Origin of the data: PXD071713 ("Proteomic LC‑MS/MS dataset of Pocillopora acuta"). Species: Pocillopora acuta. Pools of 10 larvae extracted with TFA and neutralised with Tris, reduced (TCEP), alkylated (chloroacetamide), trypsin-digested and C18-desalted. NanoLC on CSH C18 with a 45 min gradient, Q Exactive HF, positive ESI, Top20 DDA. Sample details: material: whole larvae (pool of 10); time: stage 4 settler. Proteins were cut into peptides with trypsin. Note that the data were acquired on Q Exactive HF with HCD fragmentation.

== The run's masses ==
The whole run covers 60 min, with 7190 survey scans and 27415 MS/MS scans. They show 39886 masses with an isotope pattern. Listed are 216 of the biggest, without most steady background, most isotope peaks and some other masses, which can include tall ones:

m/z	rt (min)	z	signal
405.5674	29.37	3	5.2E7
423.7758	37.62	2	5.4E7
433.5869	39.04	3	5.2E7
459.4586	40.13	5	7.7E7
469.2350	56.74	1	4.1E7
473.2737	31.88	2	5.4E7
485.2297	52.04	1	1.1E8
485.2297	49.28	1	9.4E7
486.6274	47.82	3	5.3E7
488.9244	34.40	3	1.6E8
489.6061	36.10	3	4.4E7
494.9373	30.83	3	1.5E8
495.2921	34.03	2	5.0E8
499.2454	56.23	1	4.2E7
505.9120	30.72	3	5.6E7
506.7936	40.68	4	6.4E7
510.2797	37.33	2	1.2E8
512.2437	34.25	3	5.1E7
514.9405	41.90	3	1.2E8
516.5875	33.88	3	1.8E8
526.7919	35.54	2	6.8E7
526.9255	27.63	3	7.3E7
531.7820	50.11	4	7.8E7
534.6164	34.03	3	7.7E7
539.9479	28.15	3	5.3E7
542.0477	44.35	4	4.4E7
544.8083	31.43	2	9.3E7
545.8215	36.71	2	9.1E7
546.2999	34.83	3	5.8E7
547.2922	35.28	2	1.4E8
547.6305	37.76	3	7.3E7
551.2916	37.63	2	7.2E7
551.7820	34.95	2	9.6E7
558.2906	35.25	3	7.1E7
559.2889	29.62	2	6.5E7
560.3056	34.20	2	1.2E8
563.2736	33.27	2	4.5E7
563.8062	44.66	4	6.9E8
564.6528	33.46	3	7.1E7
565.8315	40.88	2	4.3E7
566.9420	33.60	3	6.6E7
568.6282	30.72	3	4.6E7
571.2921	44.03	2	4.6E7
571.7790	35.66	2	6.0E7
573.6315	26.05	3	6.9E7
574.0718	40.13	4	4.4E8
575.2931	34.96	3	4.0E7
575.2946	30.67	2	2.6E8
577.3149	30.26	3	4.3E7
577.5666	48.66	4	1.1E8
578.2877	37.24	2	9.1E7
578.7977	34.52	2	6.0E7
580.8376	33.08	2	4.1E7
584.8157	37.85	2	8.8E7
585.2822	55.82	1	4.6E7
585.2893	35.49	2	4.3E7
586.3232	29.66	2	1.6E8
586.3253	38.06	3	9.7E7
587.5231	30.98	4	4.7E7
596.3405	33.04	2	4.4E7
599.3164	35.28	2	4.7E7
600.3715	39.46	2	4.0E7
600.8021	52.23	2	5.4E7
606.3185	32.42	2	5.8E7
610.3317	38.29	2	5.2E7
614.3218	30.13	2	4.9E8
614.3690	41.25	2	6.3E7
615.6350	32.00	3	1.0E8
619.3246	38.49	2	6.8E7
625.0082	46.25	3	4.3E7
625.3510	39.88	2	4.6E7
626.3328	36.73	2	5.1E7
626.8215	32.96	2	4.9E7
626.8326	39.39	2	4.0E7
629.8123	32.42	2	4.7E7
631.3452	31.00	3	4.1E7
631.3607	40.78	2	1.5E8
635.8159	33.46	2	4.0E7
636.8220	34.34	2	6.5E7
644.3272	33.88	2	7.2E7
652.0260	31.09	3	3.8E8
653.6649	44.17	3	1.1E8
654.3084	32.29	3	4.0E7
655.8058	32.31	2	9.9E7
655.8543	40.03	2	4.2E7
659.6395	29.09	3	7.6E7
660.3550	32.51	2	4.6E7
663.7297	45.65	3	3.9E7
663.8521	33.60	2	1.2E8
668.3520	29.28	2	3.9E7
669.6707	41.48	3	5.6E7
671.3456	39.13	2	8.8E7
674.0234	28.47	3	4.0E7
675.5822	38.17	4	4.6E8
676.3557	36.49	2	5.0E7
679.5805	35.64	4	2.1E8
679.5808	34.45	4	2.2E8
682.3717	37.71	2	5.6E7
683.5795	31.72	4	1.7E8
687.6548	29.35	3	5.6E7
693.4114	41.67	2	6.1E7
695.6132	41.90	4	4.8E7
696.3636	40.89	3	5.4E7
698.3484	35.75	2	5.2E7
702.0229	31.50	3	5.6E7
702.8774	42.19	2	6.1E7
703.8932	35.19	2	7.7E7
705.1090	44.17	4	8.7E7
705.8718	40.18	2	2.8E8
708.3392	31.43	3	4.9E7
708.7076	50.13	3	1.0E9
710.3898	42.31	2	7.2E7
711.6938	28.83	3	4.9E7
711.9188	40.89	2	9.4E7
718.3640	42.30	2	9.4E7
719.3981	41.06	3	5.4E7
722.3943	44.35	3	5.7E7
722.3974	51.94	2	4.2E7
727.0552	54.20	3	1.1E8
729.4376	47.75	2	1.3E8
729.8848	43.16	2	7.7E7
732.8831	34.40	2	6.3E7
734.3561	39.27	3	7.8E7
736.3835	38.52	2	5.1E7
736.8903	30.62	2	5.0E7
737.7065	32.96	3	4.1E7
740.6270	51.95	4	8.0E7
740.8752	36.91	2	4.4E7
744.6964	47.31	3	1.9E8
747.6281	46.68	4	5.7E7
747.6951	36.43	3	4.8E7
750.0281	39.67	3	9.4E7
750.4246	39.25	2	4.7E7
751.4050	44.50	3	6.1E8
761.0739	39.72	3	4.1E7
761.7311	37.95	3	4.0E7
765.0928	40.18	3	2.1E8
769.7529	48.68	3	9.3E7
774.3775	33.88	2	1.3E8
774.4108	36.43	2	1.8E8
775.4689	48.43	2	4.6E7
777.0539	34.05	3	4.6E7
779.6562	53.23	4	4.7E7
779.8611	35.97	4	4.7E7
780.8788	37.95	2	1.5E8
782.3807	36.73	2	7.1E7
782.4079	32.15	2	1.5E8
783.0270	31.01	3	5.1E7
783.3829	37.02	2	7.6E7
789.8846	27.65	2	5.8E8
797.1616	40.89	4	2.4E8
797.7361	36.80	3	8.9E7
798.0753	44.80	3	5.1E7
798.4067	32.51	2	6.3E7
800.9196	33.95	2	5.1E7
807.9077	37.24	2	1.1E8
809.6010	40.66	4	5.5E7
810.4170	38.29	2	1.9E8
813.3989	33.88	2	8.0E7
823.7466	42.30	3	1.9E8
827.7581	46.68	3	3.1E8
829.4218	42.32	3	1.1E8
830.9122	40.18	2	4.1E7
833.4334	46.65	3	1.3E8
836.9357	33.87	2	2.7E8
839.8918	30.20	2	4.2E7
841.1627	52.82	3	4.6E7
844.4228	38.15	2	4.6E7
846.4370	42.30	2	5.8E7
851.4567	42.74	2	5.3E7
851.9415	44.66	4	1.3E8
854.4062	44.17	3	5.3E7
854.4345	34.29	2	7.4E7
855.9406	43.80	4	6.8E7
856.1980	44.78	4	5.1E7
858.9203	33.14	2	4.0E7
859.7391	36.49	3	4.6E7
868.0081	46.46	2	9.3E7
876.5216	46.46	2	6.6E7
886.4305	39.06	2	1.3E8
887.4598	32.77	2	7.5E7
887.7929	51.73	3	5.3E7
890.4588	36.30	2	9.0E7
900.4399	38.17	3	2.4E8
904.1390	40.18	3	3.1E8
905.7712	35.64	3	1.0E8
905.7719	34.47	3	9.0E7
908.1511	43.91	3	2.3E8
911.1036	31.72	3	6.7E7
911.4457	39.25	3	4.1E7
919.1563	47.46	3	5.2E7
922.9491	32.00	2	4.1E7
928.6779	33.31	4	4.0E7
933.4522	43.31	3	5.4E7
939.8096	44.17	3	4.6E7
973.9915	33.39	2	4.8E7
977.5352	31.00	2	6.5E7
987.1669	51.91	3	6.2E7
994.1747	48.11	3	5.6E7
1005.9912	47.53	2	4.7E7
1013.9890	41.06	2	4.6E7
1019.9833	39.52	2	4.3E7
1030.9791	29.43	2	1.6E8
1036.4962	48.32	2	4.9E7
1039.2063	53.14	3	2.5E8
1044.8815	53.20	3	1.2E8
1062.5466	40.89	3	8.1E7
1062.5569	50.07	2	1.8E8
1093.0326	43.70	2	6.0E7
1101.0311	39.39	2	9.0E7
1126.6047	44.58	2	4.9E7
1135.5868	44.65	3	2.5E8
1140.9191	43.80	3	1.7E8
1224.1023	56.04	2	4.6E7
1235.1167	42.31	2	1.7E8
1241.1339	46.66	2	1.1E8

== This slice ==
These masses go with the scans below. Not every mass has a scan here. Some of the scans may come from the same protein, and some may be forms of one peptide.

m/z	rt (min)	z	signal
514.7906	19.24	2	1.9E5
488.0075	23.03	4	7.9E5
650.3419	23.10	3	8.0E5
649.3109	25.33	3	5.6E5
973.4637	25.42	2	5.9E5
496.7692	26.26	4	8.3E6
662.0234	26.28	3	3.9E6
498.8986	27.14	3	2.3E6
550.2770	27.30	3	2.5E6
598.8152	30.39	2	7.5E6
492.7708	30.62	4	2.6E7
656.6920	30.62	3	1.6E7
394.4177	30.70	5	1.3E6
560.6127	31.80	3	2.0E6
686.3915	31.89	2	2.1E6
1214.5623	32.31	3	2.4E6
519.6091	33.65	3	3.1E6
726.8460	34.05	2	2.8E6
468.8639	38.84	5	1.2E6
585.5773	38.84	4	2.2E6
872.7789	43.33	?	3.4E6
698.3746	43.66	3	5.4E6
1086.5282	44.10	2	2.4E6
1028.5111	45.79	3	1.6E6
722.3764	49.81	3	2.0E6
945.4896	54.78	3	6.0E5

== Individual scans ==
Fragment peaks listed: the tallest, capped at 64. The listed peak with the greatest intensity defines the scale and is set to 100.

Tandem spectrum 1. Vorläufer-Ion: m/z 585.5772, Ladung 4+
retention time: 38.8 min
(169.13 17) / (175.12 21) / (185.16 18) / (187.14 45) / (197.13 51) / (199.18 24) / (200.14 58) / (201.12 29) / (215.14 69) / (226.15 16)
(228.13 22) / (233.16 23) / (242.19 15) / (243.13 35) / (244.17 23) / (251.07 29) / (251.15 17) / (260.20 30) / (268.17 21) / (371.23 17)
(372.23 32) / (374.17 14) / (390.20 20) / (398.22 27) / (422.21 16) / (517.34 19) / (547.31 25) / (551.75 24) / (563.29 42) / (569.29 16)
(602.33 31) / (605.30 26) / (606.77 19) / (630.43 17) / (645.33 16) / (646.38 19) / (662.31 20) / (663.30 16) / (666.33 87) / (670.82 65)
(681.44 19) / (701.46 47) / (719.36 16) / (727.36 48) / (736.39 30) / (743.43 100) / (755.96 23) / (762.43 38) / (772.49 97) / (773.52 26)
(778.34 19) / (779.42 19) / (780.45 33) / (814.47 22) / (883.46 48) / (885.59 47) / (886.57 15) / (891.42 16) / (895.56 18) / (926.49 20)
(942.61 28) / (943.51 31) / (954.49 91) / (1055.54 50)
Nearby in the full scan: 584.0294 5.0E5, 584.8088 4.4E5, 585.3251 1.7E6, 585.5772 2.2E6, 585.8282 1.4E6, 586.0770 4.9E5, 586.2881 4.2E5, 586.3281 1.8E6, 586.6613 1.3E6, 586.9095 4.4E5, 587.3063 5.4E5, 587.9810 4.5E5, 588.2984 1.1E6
Peak assignments: y2 at 260.20, y4 at 517.34, y5 at 630.43, y6 at 701.46, y7 at 772.49, y8 at 885.59, b2 at 226.15, b5 at 563.29, b10^2 at 605.30, b11^2 at 670.82, b12^2 at 727.36, y2-18 at 242.19, y3-18 at 371.23, b11-17^2 at 662.31, int(PKYEEM) at 778.34
Plausible peptides:
#1 KPAEHPKYEEMIIAAIKELK as its M+1 isotope - 0.99
From: H15 domain-containing protein (PMEA_00002097, A0AAU9W6J2, Pocillopora meandrina)

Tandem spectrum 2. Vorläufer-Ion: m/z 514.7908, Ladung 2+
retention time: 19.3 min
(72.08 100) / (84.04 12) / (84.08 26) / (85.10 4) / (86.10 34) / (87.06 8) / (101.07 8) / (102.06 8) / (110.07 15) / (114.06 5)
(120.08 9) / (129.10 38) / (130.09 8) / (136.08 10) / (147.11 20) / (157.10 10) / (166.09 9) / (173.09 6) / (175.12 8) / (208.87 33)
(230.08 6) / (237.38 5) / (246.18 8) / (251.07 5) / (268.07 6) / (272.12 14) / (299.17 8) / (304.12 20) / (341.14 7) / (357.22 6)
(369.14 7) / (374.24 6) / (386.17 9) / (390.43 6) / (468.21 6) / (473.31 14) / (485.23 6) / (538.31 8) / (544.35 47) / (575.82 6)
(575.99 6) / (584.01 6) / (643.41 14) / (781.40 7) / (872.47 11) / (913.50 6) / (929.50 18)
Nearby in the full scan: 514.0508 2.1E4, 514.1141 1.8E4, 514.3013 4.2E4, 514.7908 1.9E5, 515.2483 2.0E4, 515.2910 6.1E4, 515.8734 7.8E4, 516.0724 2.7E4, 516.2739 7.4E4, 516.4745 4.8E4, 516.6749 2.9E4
Peak assignments: y1 at 147.11, y2 at 246.18, y3 at 374.24, y4 at 473.31, y5 at 544.35, y6 at 643.41, y8 at 872.47, y9 at 929.50, b2 at 157.10, b3 at 272.12, b4 at 386.17, b5 at 485.23, y1-17 at 130.09, y3-17 at 357.22, b4-17 at 369.14, b5-17 at 468.21, a2 at 129.10, int(DN) at 230.08, int(AVQ) at 299.17, immonium V at 72.08, immonium Q-17 at 84.04, immonium K-17 at 84.08, immonium N at 87.06, immonium Q at 101.07
Plausible peptides:
#1 VGDNVAVQVK - 0.99
From: H15 domain-containing protein (PMEA_00002097, A0AAU9W6J2, Pocillopora meandrina)

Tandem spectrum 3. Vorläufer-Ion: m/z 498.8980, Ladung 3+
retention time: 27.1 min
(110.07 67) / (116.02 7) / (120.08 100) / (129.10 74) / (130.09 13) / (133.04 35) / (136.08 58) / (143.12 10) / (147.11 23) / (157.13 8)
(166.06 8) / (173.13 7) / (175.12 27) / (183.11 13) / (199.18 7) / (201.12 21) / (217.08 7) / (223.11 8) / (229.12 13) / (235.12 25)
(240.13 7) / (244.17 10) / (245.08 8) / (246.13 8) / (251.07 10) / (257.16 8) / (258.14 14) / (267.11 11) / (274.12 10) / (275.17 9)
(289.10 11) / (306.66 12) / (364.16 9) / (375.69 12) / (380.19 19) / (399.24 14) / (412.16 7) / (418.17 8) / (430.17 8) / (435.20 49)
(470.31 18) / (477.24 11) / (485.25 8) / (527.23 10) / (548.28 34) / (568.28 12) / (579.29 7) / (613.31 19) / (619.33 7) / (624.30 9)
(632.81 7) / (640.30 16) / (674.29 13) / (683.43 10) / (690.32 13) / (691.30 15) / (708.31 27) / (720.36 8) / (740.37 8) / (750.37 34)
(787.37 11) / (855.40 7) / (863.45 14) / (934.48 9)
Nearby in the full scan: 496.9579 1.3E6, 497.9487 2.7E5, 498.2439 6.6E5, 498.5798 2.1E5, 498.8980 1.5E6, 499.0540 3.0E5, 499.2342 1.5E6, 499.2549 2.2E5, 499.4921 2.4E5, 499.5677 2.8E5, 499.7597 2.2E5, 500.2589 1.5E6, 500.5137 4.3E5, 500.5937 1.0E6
Peak assignments: y1 at 147.11, y2 at 275.17, y3 at 435.20, y4 at 548.28, y5 at 708.31, y10^2 at 691.30, b4 at 477.24, b5 at 640.30, b6 at 787.37, y1-18 at 129.10, y1-17 at 130.09, y2-18 at 257.16, y2-17 at 258.14, y3-17 at 418.17, int(PH) at 235.12, int(C(cam)I-28) at 246.13, int(HE) at 267.11, int(C(cam)I) at 274.12, int(C(cam)Q) at 289.10, int(PHE) at 364.16, int(HEY-18) at 412.16, int(HEY) at 430.17, int(PHEY) at 527.23, int(PHEYF) at 674.29, immonium H at 110.07, immonium F at 120.08, immonium C(cam) at 133.04, immonium Y at 136.08
Plausible peptides:
#1 LPHEYFC(cam)IC(cam)QK - 0.99
From: EGF-like domain-containing protein (PMEA_00030486, A0AAU9XTU8, Pocillopora meandrina)
Probably mixed in: LDESNALHQFYR [z=3] - y1 at 175.12, b2 at 229.12, y3 at 485.25, y4 at 613.31, y5 at 750.37, y6 at 863.45, y7 at 934.48

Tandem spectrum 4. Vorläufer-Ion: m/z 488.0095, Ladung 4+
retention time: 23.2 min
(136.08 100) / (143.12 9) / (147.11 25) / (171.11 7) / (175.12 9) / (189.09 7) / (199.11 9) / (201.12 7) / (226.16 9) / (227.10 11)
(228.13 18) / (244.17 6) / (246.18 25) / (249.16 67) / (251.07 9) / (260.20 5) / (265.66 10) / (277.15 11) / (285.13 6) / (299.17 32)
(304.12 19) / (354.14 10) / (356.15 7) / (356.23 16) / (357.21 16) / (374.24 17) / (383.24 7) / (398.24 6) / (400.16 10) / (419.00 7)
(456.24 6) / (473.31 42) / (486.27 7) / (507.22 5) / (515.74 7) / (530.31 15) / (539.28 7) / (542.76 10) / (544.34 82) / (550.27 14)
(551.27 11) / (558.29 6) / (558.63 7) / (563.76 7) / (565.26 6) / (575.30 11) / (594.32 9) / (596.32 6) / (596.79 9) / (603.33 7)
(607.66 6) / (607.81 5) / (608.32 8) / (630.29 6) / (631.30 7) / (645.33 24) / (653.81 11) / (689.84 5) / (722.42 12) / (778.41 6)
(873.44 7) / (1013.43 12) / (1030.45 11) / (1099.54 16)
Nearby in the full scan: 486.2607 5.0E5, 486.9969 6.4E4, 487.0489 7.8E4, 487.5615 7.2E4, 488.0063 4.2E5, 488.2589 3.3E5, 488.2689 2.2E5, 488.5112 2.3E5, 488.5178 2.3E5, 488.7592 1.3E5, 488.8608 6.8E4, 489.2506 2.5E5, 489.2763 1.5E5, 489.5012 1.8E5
Relative to scan 2, this peptide measures about 920.44 Da heavier. The peaks in common include scan 2's y1, y2, y3, y4 and y5.
Peak assignments: y1 at 147.11, y2 at 246.18, y3 at 374.24, y4 at 473.31, y5 at 544.34, y13^3 at 486.27, y15^3 at 558.29, b2 at 277.15, b5 at 630.29, b10^2 at 596.79, b11^2 at 653.81, y3-18 at 356.23, y3-17 at 357.21, y9-18^2 at 456.24, a2 at 249.16, int(VA-28) at 143.12, int(VA) at 171.11, int(IS) at 201.12, int(VQ) at 228.13, int(AVQ) at 299.17, int(SEH) at 354.14, int(VAVQ) at 398.24, immonium Y at 136.08
Plausible peptides:
#1 YISEHYKVGDNVAVQVK - 0.99
From: H15 domain-containing protein (PMEA_00002097, A0AAU9W6J2, Pocillopora meandrina)

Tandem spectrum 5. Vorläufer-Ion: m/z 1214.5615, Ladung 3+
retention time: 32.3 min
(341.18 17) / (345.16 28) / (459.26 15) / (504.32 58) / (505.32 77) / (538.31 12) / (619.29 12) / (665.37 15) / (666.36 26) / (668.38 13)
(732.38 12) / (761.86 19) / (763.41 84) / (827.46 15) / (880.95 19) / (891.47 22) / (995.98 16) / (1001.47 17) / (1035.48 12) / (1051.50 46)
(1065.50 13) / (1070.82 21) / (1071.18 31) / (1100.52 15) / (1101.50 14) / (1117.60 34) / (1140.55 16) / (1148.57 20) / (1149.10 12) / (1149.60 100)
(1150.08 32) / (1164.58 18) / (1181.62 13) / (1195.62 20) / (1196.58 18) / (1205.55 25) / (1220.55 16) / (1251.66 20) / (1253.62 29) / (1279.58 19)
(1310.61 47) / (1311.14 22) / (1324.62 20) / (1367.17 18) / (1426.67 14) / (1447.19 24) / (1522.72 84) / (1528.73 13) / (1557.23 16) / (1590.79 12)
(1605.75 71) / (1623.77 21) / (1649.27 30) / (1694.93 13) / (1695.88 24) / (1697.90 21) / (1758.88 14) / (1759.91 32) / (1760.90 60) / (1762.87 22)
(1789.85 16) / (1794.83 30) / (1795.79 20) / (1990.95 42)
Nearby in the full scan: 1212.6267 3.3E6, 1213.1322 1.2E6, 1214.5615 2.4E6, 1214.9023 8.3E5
Peak assignments: y6 at 666.36, y7 at 763.41, y8 at 891.47, y9 at 1051.50, y10 at 1164.58, y11 at 1324.62, y13 at 1522.72, y13^2 at 761.86, y14 at 1623.77, y16 at 1794.83, y18 at 1990.95, y18^2 at 995.98, y21^2 at 1196.58, y23^2 at 1253.62, y24^2 at 1310.61, y25^2 at 1367.17, y26^2 at 1447.19, y27^2 at 1528.73, y28^2 at 1557.23, y29^2 at 1605.75, b3 at 345.16, b19-17^2 at 1001.47, b21-17^2 at 1100.52
Plausible peptides:
#1 AIC(cam)SPGYC(cam)LNGGIC(cam)KPVGNTPTC(cam)IC(cam)QPGYTGLR - 0.99
From: EGF-like domain-containing protein (PMEA_00030486, A0AAU9XTU8, Pocillopora meandrina)

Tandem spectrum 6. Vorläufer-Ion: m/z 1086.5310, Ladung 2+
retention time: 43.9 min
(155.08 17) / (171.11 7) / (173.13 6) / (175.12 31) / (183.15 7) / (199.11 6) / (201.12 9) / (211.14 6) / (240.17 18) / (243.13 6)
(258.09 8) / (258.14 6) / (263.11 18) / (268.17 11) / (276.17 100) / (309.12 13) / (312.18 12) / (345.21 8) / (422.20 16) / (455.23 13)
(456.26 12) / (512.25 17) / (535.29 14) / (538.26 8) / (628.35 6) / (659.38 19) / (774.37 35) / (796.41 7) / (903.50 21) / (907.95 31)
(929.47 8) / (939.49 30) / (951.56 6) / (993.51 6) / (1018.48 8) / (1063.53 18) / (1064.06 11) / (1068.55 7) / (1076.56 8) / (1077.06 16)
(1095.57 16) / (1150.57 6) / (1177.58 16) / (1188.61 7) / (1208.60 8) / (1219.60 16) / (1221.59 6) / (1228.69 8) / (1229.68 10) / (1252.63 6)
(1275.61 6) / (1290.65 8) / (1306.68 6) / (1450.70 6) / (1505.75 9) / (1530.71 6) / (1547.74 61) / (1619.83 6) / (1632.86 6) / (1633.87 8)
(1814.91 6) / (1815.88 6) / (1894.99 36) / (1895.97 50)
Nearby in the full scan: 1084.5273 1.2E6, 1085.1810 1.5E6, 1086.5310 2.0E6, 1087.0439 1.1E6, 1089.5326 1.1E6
Peak assignments: y1 at 175.12, y2 at 312.18, y5 at 659.38, y7 at 903.50, y8 at 1063.53, y9 at 1177.58, y10 at 1290.65, y11 at 1450.70, y12 at 1547.74, y12^2 at 774.37, y15 at 1814.91, y15^2 at 907.95, b4 at 455.23, b5 at 512.25, y12-17 at 1530.71, int(PGL) at 268.17
Plausible peptides:
#1 (pyro)-QFVPGLPC(cam)LNC(cam)PFPHIHR - 0.99
From: EGF-like domain-containing protein (PMEA_00030486, A0AAU9XTU8, Pocillopora meandrina)

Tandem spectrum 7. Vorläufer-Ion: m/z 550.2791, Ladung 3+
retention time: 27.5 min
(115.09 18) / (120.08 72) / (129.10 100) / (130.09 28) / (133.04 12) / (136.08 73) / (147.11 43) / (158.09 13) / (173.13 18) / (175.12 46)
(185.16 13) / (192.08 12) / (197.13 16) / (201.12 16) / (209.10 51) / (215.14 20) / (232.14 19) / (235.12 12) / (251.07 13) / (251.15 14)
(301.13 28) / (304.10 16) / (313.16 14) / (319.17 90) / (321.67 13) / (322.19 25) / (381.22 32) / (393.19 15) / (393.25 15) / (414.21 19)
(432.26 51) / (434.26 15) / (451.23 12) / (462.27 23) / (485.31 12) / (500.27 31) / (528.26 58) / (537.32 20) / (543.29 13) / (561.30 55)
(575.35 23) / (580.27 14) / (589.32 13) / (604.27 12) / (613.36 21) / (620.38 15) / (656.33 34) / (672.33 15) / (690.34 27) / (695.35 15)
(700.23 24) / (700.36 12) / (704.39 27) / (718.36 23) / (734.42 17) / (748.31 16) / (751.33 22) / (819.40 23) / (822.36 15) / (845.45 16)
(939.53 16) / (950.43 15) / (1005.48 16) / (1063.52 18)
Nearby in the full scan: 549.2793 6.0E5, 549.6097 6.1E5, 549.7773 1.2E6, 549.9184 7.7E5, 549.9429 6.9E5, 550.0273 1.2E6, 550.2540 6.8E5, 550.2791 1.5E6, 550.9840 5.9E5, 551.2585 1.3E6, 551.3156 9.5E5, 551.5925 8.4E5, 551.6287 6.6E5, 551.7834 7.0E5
Peak assignments: y1 at 147.11, y3 at 393.25, y3^2 at 197.13, y6 at 620.38, y7 at 734.42, b2 at 301.13, b3 at 414.21, b4 at 528.26, b5^2 at 313.16, y1-18 at 129.10, y1-17 at 130.09, y8-17 at 845.45, y9-17 at 1005.48, a4 at 500.27, immonium F at 120.08, immonium C(cam) at 133.04, immonium Y at 136.08
Plausible peptides:
#1 YHLNPC(cam)QNGGIFVK as its M+2 isotope - 0.99
From: EGF-like domain-containing protein (PMEA_00030486, A0AAU9XTU8, Pocillopora meandrina)

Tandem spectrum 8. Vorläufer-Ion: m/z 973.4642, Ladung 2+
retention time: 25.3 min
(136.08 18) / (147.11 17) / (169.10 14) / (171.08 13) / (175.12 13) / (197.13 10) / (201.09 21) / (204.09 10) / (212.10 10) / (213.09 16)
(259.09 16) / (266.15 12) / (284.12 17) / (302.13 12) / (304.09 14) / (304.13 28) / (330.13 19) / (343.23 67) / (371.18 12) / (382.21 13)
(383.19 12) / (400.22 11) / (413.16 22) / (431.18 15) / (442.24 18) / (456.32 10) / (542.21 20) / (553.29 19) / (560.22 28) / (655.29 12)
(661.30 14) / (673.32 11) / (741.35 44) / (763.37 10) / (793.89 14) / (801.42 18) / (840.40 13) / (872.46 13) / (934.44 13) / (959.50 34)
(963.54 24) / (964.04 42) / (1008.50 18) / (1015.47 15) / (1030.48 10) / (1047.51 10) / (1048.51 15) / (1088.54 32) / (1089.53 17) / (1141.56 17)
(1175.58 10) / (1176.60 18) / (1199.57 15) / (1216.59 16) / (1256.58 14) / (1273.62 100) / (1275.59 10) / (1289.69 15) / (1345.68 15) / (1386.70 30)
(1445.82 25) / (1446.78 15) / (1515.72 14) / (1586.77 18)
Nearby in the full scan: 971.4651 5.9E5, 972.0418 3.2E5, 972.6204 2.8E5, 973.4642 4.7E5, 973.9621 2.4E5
Peak assignments: y1 at 147.11, y3 at 343.23, y4 at 456.32, y7 at 801.42, y8 at 872.46, y9 at 959.50, y10 at 1088.54, y11 at 1216.59, y12 at 1273.62, y13 at 1386.70, y14 at 1515.72, b3 at 302.13, b4 at 431.18, b5 at 560.22, y11-17 at 1199.57, y12-17 at 1256.58, b2-18 at 213.09, b3-18 at 284.12, b4-18 at 413.16, b5-18 at 542.21, b6-18 at 655.29, int(PV) at 197.13, int(AE) at 201.09, int(EE) at 259.09, int(AEE) at 330.13
Plausible peptides:
#1 ETAEEIGQESAGQC(cam)IPVK - 0.99
From: Dehydrogenase/reductase SDR family member 1 (pdam_00009112, A0A3M6U7Y4, Pocillopora damicornis)

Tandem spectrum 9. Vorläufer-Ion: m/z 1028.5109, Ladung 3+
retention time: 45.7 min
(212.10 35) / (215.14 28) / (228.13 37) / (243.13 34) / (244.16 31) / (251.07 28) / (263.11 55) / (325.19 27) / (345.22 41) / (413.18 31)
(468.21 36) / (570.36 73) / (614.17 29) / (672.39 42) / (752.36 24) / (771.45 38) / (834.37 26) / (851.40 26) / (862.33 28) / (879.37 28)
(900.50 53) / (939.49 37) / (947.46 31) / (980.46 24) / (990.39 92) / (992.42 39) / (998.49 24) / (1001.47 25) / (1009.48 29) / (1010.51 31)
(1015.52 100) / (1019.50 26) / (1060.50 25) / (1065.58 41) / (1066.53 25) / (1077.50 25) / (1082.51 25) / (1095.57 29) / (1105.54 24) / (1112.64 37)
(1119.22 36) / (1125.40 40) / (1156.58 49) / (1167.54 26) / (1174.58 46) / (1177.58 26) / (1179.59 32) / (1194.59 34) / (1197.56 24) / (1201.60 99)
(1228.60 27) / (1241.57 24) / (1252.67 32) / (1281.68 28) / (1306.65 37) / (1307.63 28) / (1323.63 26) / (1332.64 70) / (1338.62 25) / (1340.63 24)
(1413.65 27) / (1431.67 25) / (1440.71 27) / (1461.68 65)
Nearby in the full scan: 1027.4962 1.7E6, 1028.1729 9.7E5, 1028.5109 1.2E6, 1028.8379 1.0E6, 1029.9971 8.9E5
Peak assignments: y3 at 345.22, y6 at 672.39, y7 at 771.45, y8 at 900.50, y9 at 1015.52, y10 at 1201.60, y11 at 1332.64, y12 at 1461.68, b12 at 1306.65, y9-17 at 998.49, y25-17^2 at 1440.71, b19-18^2 at 1082.51
Plausible peptides:
#1 AILESAGKPFYEQSVEMWDEVNNVGLR as its M+2 isotope - 0.90
From: Dehydrogenase/reductase SDR family member 1 (pdam_00009112, A0A3M6U7Y4, Pocillopora damicornis)

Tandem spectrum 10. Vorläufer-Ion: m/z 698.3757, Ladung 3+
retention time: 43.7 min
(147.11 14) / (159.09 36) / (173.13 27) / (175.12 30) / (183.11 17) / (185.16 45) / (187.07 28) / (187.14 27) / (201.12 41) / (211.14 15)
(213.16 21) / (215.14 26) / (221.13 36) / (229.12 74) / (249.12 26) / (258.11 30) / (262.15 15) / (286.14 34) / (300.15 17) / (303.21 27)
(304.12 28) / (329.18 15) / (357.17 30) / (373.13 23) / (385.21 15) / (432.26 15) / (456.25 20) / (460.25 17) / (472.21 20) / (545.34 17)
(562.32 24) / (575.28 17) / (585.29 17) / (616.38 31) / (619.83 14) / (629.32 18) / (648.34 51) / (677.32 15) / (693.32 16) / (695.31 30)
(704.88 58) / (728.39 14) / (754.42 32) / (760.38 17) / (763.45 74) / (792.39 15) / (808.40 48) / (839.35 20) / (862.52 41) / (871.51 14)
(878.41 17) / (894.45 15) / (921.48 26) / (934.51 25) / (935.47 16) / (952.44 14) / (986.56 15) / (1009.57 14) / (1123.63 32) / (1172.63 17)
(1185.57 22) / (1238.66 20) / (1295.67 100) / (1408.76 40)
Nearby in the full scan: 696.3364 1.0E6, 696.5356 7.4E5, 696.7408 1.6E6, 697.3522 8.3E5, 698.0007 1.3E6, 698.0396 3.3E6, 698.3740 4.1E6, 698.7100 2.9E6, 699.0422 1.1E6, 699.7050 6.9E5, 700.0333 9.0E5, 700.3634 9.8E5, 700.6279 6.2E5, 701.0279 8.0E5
Peak assignments: y1 at 175.12, y2 at 303.21, y3 at 432.26, y4 at 545.34, y5 at 616.38, y6 at 763.45, y7 at 862.52, y8 at 1009.57, y10 at 1123.63, y10^2 at 562.32, y11 at 1238.66, y11^2 at 619.83, y12 at 1295.67, y12^2 at 648.34, y13 at 1408.76, y13^2 at 704.88, y14^2 at 754.42, b2 at 229.12, b3 at 300.15, b4 at 357.17, b6 at 585.29, a2 at 201.12, int(VI-28) at 185.16, int(DA) at 187.07, int(VI) at 213.16, int(AGE) at 258.11, int(GEV) at 286.14, int(DAGE) at 373.13, int(GEVV) at 385.21
Plausible peptides:
#1 LDAGEVVIGDGGFVFALEKR as its M+1 isotope - 0.90
From: Hcy-binding domain-containing protein (pdam_00017049, A0A3M6TR29, Pocillopora damicornis)

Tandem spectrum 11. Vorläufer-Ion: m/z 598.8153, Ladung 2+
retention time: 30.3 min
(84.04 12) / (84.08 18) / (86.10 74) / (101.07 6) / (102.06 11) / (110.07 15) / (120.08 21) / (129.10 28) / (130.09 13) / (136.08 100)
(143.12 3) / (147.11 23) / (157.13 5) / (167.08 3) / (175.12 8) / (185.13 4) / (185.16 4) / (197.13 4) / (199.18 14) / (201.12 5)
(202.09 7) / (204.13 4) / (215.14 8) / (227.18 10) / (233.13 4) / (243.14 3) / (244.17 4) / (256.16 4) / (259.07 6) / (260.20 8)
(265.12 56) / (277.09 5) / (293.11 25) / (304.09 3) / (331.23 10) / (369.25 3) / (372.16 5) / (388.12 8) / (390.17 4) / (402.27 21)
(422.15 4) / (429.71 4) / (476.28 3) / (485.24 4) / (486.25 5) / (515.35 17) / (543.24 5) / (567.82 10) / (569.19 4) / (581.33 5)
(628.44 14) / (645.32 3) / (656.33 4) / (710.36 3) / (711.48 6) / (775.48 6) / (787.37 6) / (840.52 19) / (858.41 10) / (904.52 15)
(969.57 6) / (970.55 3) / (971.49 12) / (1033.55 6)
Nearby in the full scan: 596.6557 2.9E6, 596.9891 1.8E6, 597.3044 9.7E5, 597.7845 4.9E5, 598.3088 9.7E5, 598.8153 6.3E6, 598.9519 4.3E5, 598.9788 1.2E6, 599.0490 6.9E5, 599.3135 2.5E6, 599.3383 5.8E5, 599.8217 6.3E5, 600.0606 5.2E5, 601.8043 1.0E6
Peak assignments: y1 at 147.11, y2 at 260.20, y3 at 331.23, y4 at 402.27, y5 at 515.35, y6 at 628.44, y7 at 775.48, y8 at 904.52, y9 at 1033.55, b2 at 293.11, b3 at 422.15, b4 at 569.19, y1-18 at 129.10, y1-17 at 130.09, y7-64 at 711.48, y8-64 at 840.52, a2 at 265.12, int(IA-28) at 157.13, int(IA) at 185.13, int(II-28) at 199.18, int(II) at 227.18, int(IAA) at 256.16, int(EM(ox)) at 277.09, int(IIAA) at 369.25, int(EM(ox)I-18) at 372.16, int(EM(ox)I) at 390.17, immonium E-18 at 84.04, immonium K-17 at 84.08, immonium L/I at 86.10, immonium E at 102.06, immonium Y at 136.08
Plausible peptides:
#1 YEEM(ox)IIAAIK - 0.99
From: H15 domain-containing protein (PMEA_00002097, A0AAU9W6J2, Pocillopora meandrina)

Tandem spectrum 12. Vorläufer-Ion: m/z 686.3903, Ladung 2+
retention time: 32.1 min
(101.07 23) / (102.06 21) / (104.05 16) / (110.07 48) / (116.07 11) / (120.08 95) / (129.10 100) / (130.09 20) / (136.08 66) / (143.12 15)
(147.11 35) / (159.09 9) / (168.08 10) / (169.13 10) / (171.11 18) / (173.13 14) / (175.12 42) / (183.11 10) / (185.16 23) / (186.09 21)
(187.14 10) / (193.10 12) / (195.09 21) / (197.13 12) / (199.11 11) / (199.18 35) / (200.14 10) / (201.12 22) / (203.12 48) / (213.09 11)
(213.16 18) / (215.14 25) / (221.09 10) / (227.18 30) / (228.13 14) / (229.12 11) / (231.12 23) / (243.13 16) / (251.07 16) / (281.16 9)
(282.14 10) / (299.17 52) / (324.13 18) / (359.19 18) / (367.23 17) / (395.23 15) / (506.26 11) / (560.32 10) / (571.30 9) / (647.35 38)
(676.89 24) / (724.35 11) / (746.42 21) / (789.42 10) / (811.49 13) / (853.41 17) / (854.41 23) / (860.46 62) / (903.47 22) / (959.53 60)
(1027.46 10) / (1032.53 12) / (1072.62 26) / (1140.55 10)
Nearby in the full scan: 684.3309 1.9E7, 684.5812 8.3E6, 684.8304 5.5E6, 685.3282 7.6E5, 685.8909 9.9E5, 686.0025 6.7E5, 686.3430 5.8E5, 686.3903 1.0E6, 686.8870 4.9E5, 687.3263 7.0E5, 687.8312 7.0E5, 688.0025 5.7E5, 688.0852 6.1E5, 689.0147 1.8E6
Peak assignments: y1 at 175.12, y7 at 647.35, y8 at 746.42, y9 at 860.46, y10 at 959.53, y11 at 1072.62, b2 at 186.09, b3 at 299.17, b2-18 at 168.08, b3-18 at 281.16, b3-17 at 282.14, b4-17 at 395.23, a1 at 101.07, parent-18^2 at 676.89, int(GGL) at 228.13
Plausible peptides:
#1 QGLIVNVSSAGGLR as its M+1 isotope - 0.99
From: Dehydrogenase/reductase SDR family member 1 (pdam_00009112, A0A3M6U7Y4, Pocillopora damicornis)

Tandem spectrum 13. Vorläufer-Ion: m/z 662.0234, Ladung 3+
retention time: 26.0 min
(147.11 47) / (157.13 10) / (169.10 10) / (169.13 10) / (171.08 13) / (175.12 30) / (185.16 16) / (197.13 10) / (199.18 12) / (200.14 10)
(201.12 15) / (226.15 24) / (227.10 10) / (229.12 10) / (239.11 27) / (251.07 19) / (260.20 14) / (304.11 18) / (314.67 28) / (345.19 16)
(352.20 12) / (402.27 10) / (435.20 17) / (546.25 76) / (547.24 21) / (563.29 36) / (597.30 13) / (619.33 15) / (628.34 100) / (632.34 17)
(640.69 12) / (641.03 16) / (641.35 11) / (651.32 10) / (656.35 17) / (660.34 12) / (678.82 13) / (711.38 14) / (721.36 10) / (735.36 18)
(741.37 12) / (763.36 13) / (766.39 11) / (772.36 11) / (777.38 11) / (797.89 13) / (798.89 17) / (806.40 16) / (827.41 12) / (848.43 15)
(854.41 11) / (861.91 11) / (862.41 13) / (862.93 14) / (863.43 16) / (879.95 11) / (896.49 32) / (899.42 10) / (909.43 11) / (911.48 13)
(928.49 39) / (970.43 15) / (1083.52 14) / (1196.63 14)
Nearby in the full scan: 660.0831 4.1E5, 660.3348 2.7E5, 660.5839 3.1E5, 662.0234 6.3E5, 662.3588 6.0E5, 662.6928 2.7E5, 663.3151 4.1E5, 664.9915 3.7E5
Relative to scan 11, the neutral mass is about 787.43 Da heavier. Shared peaks include scan 11's y1, y2 and y4.
Peak assignments: y1 at 147.11, y2 at 260.20, y4 at 402.27, y10 at 1196.63, y12^2 at 711.38, y15^2 at 879.95, y16^2 at 928.49, y16^3 at 619.33, b2 at 226.15, b5 at 563.29, b6 at 660.34, b11^2 at 678.82, b12^2 at 735.36, b14^2 at 827.41, b15^2 at 862.93, b15-17^2 at 854.41, parent-64^3 at 640.69, parent-17^3 at 656.35, int(PAEH) at 435.20, b15^2 iso1 at 863.43
Plausible peptides:
#1 KPAEHPKYEEM(ox)IIAAIK - 0.99
From: H15 domain-containing protein (PMEA_00002097, A0AAU9W6J2, Pocillopora meandrina)

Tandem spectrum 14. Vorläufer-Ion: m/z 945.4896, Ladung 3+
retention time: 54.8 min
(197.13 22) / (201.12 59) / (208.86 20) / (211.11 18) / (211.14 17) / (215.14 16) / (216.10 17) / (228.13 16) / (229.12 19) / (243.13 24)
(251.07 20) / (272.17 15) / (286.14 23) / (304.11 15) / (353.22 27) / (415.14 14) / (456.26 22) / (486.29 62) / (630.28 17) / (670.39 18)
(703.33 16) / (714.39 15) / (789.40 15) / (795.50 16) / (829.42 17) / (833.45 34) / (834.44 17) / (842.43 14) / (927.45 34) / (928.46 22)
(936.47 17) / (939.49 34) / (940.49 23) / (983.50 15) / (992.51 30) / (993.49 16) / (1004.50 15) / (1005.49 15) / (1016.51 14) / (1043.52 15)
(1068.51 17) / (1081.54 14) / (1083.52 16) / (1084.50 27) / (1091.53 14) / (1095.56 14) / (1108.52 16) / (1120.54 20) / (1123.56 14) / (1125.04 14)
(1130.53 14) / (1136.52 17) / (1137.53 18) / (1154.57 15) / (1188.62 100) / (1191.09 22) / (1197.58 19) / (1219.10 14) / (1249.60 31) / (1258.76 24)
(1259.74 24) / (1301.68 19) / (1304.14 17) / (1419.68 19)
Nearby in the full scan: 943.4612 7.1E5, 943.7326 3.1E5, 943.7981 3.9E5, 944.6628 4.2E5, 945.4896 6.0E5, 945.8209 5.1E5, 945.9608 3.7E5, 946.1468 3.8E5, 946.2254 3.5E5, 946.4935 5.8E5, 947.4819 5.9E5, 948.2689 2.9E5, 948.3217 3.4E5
Peak assignments: b8 at 928.46, b21^2 at 1123.56
Plausible peptides:
#1 YLFNVAYGVGKAATDRMAADMAVELR as its M+2 isotope - 0.45
#2 NVGFGM(ox)GIEFREGSLLITSKNNHVAK - 0.10
From: Dehydrogenase/reductase SDR family member 1 (pdam_00009112, A0A3M6U7Y4, Pocillopora damicornis), if the peptide is right

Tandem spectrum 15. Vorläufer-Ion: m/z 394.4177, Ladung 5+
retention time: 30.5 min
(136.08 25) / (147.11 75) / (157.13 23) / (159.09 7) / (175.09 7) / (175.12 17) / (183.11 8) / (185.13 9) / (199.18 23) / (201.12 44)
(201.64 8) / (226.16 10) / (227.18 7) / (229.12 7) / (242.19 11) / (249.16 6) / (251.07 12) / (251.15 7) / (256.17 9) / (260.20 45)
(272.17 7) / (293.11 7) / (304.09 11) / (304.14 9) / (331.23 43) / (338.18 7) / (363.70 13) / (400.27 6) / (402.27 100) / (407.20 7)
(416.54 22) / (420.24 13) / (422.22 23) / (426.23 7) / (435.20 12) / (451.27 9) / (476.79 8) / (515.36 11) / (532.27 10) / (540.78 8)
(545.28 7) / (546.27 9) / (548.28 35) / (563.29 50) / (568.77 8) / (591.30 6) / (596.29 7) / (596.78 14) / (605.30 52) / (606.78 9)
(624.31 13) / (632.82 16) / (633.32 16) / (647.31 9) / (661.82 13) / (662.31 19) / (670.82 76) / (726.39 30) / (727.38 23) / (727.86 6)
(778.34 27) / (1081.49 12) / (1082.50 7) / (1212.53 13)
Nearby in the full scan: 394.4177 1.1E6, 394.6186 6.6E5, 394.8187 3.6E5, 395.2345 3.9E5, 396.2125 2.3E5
Against scan 13, this peptide measures about 16.00 Da lighter. The peaks in common include scan 13's b2, b5, y1, y2 and y4. Moved by the same mass, divided by the ion's charge: that scan's b11^2 to 670.82.
Peak assignments: y1 at 147.11, y2 at 260.20, y3 at 331.23, y4 at 402.27, y4^2 at 201.64, y5 at 515.36, b2 at 226.16, b4 at 426.23, b5 at 563.29, b9^2 at 540.78, b10^2 at 605.30, b11^2 at 670.82, y2-18 at 242.19, b5-18 at 545.28, b5-17 at 546.27, b9-17^2 at 532.27, b10-18^2 at 596.29, b10-17^2 at 596.78, b11-18^2 at 661.82, b11-17^2 at 662.31, int(IA-28) at 157.13, int(IA) at 185.13, int(II-28) at 199.18, int(II) at 227.18, int(IAA) at 256.17, int(YE) at 293.11, int(PAEH) at 435.20, int(PKYEE) at 647.31, int(PKYEEM) at 778.34, immonium Y at 136.08
Plausible peptides:
#1 KPAEHPKYEEMIIAAIK - 0.99
From: H15 domain-containing protein (PMEA_00002097, A0AAU9W6J2, Pocillopora meandrina)

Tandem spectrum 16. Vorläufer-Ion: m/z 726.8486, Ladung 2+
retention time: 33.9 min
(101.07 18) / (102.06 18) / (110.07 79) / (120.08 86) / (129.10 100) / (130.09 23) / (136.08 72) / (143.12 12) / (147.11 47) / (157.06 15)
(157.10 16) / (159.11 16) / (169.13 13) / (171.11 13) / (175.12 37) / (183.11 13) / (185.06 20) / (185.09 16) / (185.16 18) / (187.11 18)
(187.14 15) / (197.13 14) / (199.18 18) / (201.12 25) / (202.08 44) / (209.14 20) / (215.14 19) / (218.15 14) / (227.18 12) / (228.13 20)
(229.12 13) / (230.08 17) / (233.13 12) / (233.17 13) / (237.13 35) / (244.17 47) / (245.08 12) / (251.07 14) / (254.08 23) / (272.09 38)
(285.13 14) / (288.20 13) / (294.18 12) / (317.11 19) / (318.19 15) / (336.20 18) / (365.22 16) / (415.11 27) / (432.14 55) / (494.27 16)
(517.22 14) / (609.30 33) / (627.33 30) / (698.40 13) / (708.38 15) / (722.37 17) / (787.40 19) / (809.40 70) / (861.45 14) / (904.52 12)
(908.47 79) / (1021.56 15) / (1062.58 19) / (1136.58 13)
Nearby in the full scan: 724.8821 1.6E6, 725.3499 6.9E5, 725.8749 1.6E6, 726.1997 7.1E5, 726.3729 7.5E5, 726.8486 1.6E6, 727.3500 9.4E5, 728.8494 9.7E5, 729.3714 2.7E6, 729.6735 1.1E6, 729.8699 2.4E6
Peak assignments: y1 at 147.11, y2 at 218.15, y3 at 365.22, y4 at 494.27, y6 at 722.37, y7 at 809.40, y8 at 908.47, y9 at 1021.56, y10 at 1136.58, b2 at 202.08, b3 at 317.11, b4 at 432.14, y1-18 at 129.10, y1-17 at 130.09, y2-17 at 201.12, b2-17 at 185.06, b4-17 at 415.11, immonium E at 102.06, immonium F at 120.08
Plausible peptides:
#1 SNDDIVSIDEFAK - 0.99
From: Uncharacterized protein (PMEA_00014837, A0AAU9X008, Pocillopora meandrina)

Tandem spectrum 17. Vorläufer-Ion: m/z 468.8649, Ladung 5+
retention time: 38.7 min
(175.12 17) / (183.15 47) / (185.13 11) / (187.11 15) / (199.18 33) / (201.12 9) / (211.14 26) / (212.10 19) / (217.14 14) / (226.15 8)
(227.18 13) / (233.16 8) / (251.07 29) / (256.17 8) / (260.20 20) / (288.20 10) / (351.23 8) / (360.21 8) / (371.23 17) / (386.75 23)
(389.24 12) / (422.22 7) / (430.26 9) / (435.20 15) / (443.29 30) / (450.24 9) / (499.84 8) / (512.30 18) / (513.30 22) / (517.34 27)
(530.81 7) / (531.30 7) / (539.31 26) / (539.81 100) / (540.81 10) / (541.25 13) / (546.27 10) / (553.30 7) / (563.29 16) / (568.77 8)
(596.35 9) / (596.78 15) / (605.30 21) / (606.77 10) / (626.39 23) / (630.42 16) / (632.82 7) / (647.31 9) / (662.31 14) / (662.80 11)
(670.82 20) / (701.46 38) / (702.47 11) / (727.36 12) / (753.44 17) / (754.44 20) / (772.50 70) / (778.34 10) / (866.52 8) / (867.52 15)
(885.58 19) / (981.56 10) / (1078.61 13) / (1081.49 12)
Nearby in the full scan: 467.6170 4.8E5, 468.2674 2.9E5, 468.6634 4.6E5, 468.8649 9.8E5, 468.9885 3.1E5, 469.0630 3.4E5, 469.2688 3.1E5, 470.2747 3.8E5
Peak assignments: y2 at 260.20, y3 at 389.24, y4 at 517.34, y5 at 630.42, y6 at 701.46, y6^2 at 351.23, y7 at 772.50, y7^2 at 386.75, y8 at 885.58, y8^2 at 443.29, y9^2 at 499.84, b2 at 226.15, b5 at 563.29, b10^2 at 605.30, b11^2 at 670.82, b12^2 at 727.36, y3-18 at 371.23, b5-17 at 546.27, b11-17^2 at 662.31, int(IAA) at 256.17, int(PAEH) at 435.20, int(PKYEE) at 647.31, int(PKYEEM) at 778.34
Plausible peptides:
#1 KPAEHPKYEEMIIAAIKELK as its M+2 isotope - 0.99
From: H15 domain-containing protein (PMEA_00002097, A0AAU9W6J2, Pocillopora meandrina)

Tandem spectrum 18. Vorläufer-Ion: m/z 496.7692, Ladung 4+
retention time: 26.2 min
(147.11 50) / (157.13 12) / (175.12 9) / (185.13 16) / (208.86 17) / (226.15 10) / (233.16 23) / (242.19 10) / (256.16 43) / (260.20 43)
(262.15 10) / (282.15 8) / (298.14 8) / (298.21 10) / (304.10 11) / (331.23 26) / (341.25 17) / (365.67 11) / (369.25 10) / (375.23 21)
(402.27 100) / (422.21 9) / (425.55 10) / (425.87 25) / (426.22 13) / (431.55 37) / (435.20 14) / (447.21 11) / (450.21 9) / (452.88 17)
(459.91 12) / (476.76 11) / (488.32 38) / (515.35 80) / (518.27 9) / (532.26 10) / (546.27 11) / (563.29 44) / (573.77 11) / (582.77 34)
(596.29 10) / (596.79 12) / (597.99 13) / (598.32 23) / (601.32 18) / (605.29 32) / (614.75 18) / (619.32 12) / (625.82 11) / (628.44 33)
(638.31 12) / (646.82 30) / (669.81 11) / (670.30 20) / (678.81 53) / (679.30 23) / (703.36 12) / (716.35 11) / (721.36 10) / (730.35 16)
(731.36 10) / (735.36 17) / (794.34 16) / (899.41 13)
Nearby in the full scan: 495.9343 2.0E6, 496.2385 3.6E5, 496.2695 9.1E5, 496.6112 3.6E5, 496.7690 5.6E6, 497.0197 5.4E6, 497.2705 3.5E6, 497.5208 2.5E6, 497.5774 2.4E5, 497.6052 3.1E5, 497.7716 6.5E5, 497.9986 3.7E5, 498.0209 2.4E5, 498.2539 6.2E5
The same neutral mass as scan 13, at another charge and at about the same time. Recurring here: scan 13's b2, b5, b11^2, b12^2, y1, y2, y4 and y16^3.
Peak assignments: y1 at 147.11, y2 at 260.20, y3 at 331.23, y4 at 402.27, y5 at 515.35, y6 at 628.44, y16^3 at 619.32, b2 at 226.15, b5 at 563.29, b5^2 at 282.15, b10^2 at 605.29, b11^2 at 678.81, b11^3 at 452.88, b12^2 at 735.36, y2-18 at 242.19, b5-17 at 546.27, b9-17^2 at 532.26, b10-18^2 at 596.29, b10-17^2 at 596.79, b11-18^2 at 669.81, b11-17^2 at 670.30, int(IA-28) at 157.13, int(IA) at 185.13, int(IAA) at 256.16, int(PAE) at 298.14, int(IIA) at 298.21, int(IIAA) at 369.25, int(PAEH) at 435.20, int(PKYEEM(ox)) at 794.34
Plausible peptides:
#1 KPAEHPKYEEM(ox)IIAAIK - 0.99
From: H15 domain-containing protein (PMEA_00002097, A0AAU9W6J2, Pocillopora meandrina)

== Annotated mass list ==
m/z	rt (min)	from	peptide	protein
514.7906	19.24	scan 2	VGDNVAVQVK	H15 domain-containing protein (A0AAU9W6J2)
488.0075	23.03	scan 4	YISEHYKVGDNVAVQVK	H15 domain-containing protein (A0AAU9W6J2)
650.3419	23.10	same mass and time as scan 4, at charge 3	YISEHYKVGDNVAVQVK	H15 domain-containing protein (A0AAU9W6J2)
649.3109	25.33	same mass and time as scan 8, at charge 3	ETAEEIGQESAGQC(cam)IPVK	Dehydrogenase/reductase SDR family member 1 (A0A3M6U7Y4)
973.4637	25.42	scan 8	ETAEEIGQESAGQC(cam)IPVK	Dehydrogenase/reductase SDR family member 1 (A0A3M6U7Y4)
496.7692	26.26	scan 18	KPAEHPKYEEM(ox)IIAAIK	H15 domain-containing protein (A0AAU9W6J2)
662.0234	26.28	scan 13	KPAEHPKYEEM(ox)IIAAIK	H15 domain-containing protein (A0AAU9W6J2)
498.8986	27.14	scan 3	LPHEYFC(cam)IC(cam)QK	EGF-like domain-containing protein (A0AAU9XTU8)
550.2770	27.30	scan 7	YHLNPC(cam)QNGGIFVK as its M+2 isotope	EGF-like domain-containing protein (A0AAU9XTU8)
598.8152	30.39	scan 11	YEEM(ox)IIAAIK	H15 domain-containing protein (A0AAU9W6J2)
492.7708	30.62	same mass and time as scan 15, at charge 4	KPAEHPKYEEMIIAAIK	H15 domain-containing protein (A0AAU9W6J2)
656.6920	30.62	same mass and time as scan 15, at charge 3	KPAEHPKYEEMIIAAIK	H15 domain-containing protein (A0AAU9W6J2)
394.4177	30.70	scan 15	KPAEHPKYEEMIIAAIK	H15 domain-containing protein (A0AAU9W6J2)
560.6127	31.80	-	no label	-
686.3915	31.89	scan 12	QGLIVNVSSAGGLR as its M+1 isotope	Dehydrogenase/reductase SDR family member 1 (A0A3M6U7Y4)
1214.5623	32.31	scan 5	AIC(cam)SPGYC(cam)LNGGIC(cam)KPVGNTPTC(cam)IC(cam)QPGYTGLR	EGF-like domain-containing protein (A0AAU9XTU8)
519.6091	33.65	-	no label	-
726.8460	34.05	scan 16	SNDDIVSIDEFAK	Uncharacterized protein (A0AAU9X008)
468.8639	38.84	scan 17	KPAEHPKYEEMIIAAIKELK as its M+2 isotope	H15 domain-containing protein (A0AAU9W6J2)
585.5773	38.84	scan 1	KPAEHPKYEEMIIAAIKELK as its M+1 isotope	H15 domain-containing protein (A0AAU9W6J2)
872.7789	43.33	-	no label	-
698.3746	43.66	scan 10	LDAGEVVIGDGGFVFALEKR as its M+1 isotope	Hcy-binding domain-containing protein (A0A3M6TR29)
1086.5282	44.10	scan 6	(pyro)-QFVPGLPC(cam)LNC(cam)PFPHIHR	EGF-like domain-containing protein (A0AAU9XTU8)
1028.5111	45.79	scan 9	AILESAGKPFYEQSVEMWDEVNNVGLR as its M+2 isotope	Dehydrogenase/reductase SDR family member 1 (A0A3M6U7Y4)
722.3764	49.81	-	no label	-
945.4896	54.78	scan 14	YLFNVAYGVGKAATDRMAADMAVELR as its M+2 isotope (only a guess)	Dehydrogenase/reductase SDR family member 1 (A0A3M6U7Y4), if the peptide is right

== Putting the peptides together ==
- Scans 1, 2, 4, 11, 13, 15, 17 and 18: 5 peptides of H15 domain-containing protein (PMEA_00002097, A0AAU9W6J2, Pocillopora meandrina). These scans cover residues 47-66 and 79-95 of its 219 residues.
- Scans 3, 5, 6 and 7: 4 peptides of EGF-like domain-containing protein (PMEA_00030486, A0AAU9XTU8, Pocillopora meandrina). These scans cover residues 75-92, 780-804 and 1281-1313 of its 1478 residues.
- Scans 8, 9 and 12: 3 peptides of Dehydrogenase/reductase SDR family member 1 (pdam_00009112, A0A3M6U7Y4, Pocillopora damicornis). These scans cover residues 40-57, 94-120 and 138-151 of its 305 residues. Scan 14 may belong here too.